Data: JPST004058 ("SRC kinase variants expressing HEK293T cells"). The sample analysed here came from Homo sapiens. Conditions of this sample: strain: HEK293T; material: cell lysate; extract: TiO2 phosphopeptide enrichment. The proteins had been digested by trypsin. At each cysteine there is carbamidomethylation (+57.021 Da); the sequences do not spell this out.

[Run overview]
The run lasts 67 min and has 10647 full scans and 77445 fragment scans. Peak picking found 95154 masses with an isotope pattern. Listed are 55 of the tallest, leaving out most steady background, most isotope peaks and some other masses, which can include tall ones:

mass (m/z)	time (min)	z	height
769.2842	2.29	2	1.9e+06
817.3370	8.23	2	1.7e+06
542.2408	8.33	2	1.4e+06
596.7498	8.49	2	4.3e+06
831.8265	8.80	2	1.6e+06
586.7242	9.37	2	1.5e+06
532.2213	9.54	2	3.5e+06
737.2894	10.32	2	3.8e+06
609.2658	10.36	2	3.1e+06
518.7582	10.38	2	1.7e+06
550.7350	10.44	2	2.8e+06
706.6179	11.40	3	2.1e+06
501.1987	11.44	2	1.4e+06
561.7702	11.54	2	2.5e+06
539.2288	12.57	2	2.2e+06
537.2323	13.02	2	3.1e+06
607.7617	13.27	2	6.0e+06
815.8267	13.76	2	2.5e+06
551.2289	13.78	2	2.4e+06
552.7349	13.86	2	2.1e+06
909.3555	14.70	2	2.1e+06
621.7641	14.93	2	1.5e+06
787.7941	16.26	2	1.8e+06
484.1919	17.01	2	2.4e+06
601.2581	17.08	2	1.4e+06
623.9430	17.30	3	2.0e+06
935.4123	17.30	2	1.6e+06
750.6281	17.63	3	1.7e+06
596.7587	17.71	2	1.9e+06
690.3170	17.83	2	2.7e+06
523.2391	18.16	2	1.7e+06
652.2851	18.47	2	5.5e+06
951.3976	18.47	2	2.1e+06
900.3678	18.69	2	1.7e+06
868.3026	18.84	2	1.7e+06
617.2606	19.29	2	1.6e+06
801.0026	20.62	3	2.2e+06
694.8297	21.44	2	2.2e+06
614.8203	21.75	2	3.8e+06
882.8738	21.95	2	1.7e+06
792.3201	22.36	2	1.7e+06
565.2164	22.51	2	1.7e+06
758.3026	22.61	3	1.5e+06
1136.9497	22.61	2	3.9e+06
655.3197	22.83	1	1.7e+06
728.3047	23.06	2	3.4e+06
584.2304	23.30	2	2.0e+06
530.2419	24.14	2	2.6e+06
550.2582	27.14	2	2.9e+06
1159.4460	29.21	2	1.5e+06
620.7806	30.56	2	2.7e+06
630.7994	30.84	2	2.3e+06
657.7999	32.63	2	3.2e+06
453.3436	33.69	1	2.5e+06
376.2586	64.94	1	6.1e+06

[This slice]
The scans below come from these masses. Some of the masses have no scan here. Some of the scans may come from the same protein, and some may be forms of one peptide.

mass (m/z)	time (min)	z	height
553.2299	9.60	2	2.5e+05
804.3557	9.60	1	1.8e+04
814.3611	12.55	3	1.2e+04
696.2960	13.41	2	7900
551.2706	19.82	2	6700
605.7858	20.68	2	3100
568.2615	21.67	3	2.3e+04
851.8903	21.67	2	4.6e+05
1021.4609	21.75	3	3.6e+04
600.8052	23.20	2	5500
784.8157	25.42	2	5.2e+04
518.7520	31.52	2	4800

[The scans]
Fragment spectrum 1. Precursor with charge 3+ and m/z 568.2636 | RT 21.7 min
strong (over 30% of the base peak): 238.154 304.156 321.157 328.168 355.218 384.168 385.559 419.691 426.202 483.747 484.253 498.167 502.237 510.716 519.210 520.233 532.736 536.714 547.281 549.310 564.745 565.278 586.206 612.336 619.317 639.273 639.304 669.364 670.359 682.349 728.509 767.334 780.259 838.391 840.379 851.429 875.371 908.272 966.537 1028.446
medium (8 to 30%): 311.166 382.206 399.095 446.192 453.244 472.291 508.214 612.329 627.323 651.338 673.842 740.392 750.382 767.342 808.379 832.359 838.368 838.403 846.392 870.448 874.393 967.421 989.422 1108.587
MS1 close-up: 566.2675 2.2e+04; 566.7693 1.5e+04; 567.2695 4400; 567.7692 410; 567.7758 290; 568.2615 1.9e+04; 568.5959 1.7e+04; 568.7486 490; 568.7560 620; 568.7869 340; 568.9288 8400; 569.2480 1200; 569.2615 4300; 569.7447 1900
Candidates:
- GEPAAAAAPEAGAS[+79.9663]PVEK (confidence 90%)
Annotation: 382.206 (internal PAAAA), 384.168 (y7++), 419.691 (y8++), 426.202 (b5), 453.244 (internal PAAAAA), 483.747 (y10-H3PO4++), 532.736 (y10++), 612.336 (y6-H3PO4), 639.273 (y5), 639.304 (b8), 669.364 (y7-H3PO4), 740.392 (y8-H3PO4), 767.334 (y7), 838.368 (y8), 967.421 (y9)

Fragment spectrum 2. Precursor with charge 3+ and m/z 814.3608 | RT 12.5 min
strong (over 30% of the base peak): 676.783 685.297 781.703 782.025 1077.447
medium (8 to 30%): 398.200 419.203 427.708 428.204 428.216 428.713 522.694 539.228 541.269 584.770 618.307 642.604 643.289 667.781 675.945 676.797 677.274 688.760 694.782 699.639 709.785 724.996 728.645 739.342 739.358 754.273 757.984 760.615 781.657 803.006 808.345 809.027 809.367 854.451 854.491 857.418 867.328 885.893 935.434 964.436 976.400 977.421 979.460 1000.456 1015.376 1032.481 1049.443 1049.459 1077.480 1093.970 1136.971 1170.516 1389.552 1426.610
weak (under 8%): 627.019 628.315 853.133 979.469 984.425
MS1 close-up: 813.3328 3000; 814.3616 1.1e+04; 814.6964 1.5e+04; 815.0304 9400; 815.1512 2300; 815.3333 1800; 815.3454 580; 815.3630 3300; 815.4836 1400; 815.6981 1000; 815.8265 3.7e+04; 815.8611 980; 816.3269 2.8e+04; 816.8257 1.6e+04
Candidates:
- GLSSAGGGS[+79.9663]PHREDAQPEHSASAR (confidence 80%)
- other (confidence 20%)
Annotation: 398.200 (b5-H2O), 427.708 (y8++), 584.770 (y11++), 628.315 (y6), 694.782 (b14++), 728.645 (y21+++), 739.342 (y7-H2O), 754.273 (b9), 781.703 (p-H3PO4+++), 808.345 (p-H2O+++), 964.436 (y19-H3PO4++), 976.400 (y18-NH3++), 1049.459 (b22-H3PO4++)

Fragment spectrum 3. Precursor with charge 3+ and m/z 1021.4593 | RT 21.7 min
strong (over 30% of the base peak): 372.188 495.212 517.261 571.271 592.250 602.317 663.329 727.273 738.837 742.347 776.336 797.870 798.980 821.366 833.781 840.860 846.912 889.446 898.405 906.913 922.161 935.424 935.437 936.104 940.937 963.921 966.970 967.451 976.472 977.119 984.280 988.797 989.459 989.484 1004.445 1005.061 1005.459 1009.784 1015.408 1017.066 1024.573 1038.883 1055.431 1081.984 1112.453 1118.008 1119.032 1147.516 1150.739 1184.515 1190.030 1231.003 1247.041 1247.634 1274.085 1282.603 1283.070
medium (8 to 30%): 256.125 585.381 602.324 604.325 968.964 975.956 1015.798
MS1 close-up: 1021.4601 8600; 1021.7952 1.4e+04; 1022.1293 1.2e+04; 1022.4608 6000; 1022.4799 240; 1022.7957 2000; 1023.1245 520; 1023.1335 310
Candidates:
- EELQANGSAPAADKEEPAAAGSGAAS[+79.9663]PSAAEK (confidence 85%)
- other (confidence 15%)
Annotation: 571.271 (b5), 592.250 (y13++), 602.317 (y6), 742.347 (b7), 776.336 (y17++), 840.860 (y18++), 935.424 (y30+++), 967.451 (b20-NH3++), 975.956 (b20++), 988.797 (p-H3PO4+++), 1015.798 (p-NH3+++), 1055.431 (y11), 1081.984 (y23++), 1112.453 (y12), 1147.516 (b25++), 1274.085 (b28-H3PO4++)

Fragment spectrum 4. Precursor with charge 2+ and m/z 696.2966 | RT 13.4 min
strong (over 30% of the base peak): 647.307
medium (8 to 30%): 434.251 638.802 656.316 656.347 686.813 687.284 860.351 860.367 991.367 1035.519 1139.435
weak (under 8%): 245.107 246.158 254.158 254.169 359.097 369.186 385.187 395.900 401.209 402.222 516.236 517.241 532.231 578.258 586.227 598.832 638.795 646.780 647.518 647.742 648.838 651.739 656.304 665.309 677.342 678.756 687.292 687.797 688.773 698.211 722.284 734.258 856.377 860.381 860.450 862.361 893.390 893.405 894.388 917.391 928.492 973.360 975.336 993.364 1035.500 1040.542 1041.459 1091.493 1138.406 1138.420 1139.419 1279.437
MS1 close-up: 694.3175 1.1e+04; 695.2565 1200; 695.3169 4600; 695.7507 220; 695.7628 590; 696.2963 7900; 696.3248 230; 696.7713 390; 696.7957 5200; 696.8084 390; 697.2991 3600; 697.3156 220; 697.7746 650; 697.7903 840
Candidates:
- RPPT[+79.9663]PCSDPER (confidence 90%)
Annotation: 254.158 (b2), 401.209 (y3), 434.251 (b4-H3PO4), 516.236 (y4), 532.231 (b4), 647.307 (p-H3PO4++), 687.284 (p-H2O++), 860.351 (y7), 893.390 (b8-H3PO4), 894.388 (b8-H3PO4 isotope), 973.360 (b8-H2O), 991.367 (b8), 1138.420 (y9)

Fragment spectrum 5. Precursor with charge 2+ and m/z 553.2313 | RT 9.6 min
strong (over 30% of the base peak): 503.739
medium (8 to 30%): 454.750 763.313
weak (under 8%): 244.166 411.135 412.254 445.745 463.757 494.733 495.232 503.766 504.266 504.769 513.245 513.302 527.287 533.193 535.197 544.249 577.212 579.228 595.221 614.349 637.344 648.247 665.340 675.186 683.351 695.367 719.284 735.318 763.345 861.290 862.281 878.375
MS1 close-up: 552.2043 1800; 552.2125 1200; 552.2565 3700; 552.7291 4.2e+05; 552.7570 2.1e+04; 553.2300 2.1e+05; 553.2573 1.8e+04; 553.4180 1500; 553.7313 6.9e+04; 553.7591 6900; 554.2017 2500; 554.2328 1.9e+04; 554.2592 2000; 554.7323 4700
Candidates:
- S[+79.9663]RGRSAS[+79.9663]PK (confidence 35%)
- S[+79.9663]RGRS[+79.9663]ASPK (confidence 15%)
- SRGRS[+79.9663]AS[+79.9663]PK (confidence 10%)
- other (confidence 40%)
Localization is not certain.
Annotation under the best match: 244.166 (y2), 862.281 (b7)

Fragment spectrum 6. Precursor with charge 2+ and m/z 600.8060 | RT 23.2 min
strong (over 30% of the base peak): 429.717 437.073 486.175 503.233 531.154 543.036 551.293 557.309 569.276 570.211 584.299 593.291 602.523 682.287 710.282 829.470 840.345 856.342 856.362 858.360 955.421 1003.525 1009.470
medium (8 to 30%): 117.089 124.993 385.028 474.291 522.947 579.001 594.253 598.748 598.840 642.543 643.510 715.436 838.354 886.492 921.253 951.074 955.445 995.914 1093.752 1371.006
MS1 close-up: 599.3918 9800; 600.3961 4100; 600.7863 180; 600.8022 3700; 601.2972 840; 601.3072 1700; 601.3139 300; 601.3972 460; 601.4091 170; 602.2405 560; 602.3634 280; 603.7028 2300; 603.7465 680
Candidates:
- KY[+79.9663]NLQEVVK (confidence 99%)
Annotation: 474.291 (y4), 486.175 (b3), 710.282 (b5-NH3), 715.436 (y6), 829.470 (y7), 838.354 (b6-H2O), 856.362 (b6), 955.421 (b7)

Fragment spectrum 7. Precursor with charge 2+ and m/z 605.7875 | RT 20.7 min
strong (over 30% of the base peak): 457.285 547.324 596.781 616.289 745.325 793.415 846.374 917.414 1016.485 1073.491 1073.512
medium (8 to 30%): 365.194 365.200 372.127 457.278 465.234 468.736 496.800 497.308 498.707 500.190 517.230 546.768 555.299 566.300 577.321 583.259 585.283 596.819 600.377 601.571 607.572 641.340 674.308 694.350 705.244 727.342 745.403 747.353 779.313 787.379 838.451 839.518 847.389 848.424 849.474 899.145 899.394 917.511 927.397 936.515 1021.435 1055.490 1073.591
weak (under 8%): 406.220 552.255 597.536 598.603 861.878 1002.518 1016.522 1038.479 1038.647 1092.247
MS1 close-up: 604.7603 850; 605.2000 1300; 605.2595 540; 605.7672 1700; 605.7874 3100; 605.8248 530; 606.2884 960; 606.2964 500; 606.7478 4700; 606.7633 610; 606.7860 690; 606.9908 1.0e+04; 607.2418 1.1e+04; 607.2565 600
Candidates:
- HGVATEVVY[+79.9663]R (confidence 99%)
Annotation: 365.194 (b4), 500.190 (y3-NH3), 596.781 (p-H2O++), 616.289 (y4), 694.350 (b7), 745.325 (y5), 793.415 (b8), 846.374 (y6), 899.394 (y7-H2O), 917.414 (y7), 1016.485 (y8), 1055.490 (y9-H2O), 1073.512 (y9)

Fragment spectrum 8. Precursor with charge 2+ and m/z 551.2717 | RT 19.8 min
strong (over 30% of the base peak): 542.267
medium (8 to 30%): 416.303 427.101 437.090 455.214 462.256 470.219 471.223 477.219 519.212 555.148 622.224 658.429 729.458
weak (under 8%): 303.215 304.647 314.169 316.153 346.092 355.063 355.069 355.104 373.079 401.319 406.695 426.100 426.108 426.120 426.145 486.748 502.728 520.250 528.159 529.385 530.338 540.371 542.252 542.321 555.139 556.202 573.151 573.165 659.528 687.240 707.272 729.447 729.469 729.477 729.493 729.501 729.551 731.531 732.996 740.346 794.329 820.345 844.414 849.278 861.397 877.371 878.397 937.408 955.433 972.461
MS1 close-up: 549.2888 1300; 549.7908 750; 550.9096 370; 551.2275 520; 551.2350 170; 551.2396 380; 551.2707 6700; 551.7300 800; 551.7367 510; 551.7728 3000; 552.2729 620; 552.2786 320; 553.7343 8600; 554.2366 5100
Candidates:
- EY[+79.9663]AEIIRK (confidence 99%)
Annotation: 303.215 (y2), 355.069 (b2-H2O), 373.079 (b2), 416.303 (y3), 426.108 (b3-H2O), 486.748 (y7++), 529.385 (y4), 542.267 (p-H2O++), 555.148 (b4-H2O), 573.165 (b4), 658.429 (y5), 729.458 (y6), 937.408 (b7-H2O), 955.433 (b7)

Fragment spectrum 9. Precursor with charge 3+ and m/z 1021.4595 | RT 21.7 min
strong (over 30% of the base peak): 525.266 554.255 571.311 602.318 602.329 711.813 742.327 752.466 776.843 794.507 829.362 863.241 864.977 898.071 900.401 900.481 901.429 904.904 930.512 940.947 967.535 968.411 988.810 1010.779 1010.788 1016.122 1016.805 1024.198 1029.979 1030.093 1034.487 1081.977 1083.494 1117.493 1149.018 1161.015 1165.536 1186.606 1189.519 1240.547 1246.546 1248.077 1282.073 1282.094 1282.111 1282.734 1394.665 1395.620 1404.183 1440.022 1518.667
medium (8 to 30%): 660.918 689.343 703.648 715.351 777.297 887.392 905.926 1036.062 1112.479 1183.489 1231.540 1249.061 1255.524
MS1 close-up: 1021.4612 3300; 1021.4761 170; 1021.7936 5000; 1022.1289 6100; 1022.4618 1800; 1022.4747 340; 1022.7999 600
Candidates:
- EELQANGSAPAADKEEPAAAGS[+79.9663]GAASPSAAEK (confidence 55%)
- EELQANGSAPAADKEEPAAAGSGAAS[+79.9663]PSAAEK (confidence 35%)
Localization is not certain.
Annotation under the best match: 602.318 (y6), 689.343 (y7), 711.813 (y16++), 742.327 (b7), 829.362 (b8), 900.401 (b9), 904.904 (b18++), 988.810 (p-H3PO4+++), 1081.977 (y23++), 1117.493 (y24++), 1161.015 (y25++), 1183.489 (y13), 1189.519 (y26++), 1246.546 (y27++), 1282.073 (y28++)

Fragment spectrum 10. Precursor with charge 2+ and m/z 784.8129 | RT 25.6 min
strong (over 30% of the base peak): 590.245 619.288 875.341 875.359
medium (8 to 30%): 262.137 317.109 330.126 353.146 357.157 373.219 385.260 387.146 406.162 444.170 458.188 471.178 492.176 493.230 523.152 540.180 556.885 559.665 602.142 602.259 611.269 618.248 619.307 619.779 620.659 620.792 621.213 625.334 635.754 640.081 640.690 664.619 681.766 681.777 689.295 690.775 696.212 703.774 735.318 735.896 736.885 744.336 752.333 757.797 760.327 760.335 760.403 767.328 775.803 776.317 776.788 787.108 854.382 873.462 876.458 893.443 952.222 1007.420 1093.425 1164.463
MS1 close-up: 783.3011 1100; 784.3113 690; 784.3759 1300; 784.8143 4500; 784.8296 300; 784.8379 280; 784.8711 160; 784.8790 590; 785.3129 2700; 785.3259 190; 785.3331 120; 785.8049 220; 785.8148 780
Candidates:
- TSSEASMDAAY[+79.9663]LDK (confidence 99%)
Annotation: 262.137 (y2), 387.146 (b4-H2O), 458.188 (b5-H2O), 618.248 (y4), 681.766 (y12-H2O++), 689.295 (y5), 690.775 (y12++), 760.327 (y6), 775.803 (p-H2O++), 875.359 (y7), 1093.425 (y9), 1164.463 (y10)

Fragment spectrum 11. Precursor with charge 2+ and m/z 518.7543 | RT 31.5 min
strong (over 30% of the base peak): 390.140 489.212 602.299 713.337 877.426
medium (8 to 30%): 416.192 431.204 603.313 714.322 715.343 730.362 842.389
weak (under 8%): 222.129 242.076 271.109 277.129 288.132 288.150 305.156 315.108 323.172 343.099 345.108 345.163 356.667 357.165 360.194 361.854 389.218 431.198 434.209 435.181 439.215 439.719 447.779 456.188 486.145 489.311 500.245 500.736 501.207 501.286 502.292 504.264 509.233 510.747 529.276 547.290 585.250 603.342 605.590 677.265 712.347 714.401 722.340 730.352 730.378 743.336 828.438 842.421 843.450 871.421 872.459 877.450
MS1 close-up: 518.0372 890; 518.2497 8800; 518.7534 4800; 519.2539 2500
Candidates:
- GTFQIVY[+79.9663]K with an M+1 precursor (confidence 98%)
Annotation: 288.132 (b3-H2O), 357.165 (y5-NH3++), 389.218 (internal FQI), 390.140 (y2), 416.192 (b4-H2O), 434.209 (b4), 439.215 (y6++), 439.719 (y6++ isotope), 456.188 (internal IVY[+79.9663]), 489.212 (y3), 529.276 (b5-H2O), 547.290 (b5), 602.299 (y4), 713.337 (y5-NH3), 730.352 (y5), 877.426 (y6)

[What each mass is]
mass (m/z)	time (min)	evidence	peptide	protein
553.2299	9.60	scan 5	S[+79.9663]RGRSAS[+79.9663]PK (only a guess)	MAGI3, if the peptide is right
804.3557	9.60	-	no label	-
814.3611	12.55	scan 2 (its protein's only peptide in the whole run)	GLSSAGGGS[+79.9663]PHREDAQPEHSASAR (uncertain)	BRF1, if the peptide is right (rests on one peptide)
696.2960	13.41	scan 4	RPPT[+79.9663]PCSDPER	HIRIP3
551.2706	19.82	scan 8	EY[+79.9663]AEIIRK	UBE2R2
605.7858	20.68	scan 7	HGVATEVVY[+79.9663]R	GZF1
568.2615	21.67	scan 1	GEPAAAAAPEAGAS[+79.9663]PVEK	MARCKS
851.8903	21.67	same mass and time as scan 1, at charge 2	GEPAAAAAPEAGAS[+79.9663]PVEK	MARCKS
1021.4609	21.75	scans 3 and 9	EELQANGSAPAADKEEPAAAGSGAAS[+79.9663]PSAAEK	MARCKS
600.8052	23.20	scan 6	KY[+79.9663]NLQEVVK	THUMPD1
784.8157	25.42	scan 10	TSSEASMDAAY[+79.9663]LDK	OBI1
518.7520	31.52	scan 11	GTFQIVY[+79.9663]K with an M+1 precursor	THUMPD1

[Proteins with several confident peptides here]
- Scans 1, 3 and 9: 2 peptides of Myristoylated alanine-rich C-kinase substrate (MARCKS, P29966). These scans cover residues 56-105 of its 332 residues.
- Scans 6 and 11: 2 peptides of THUMP domain-containing protein 1 (THUMPD1, Q9NXG2). These scans cover residues 194-201 and 261-269 of its 353 residues.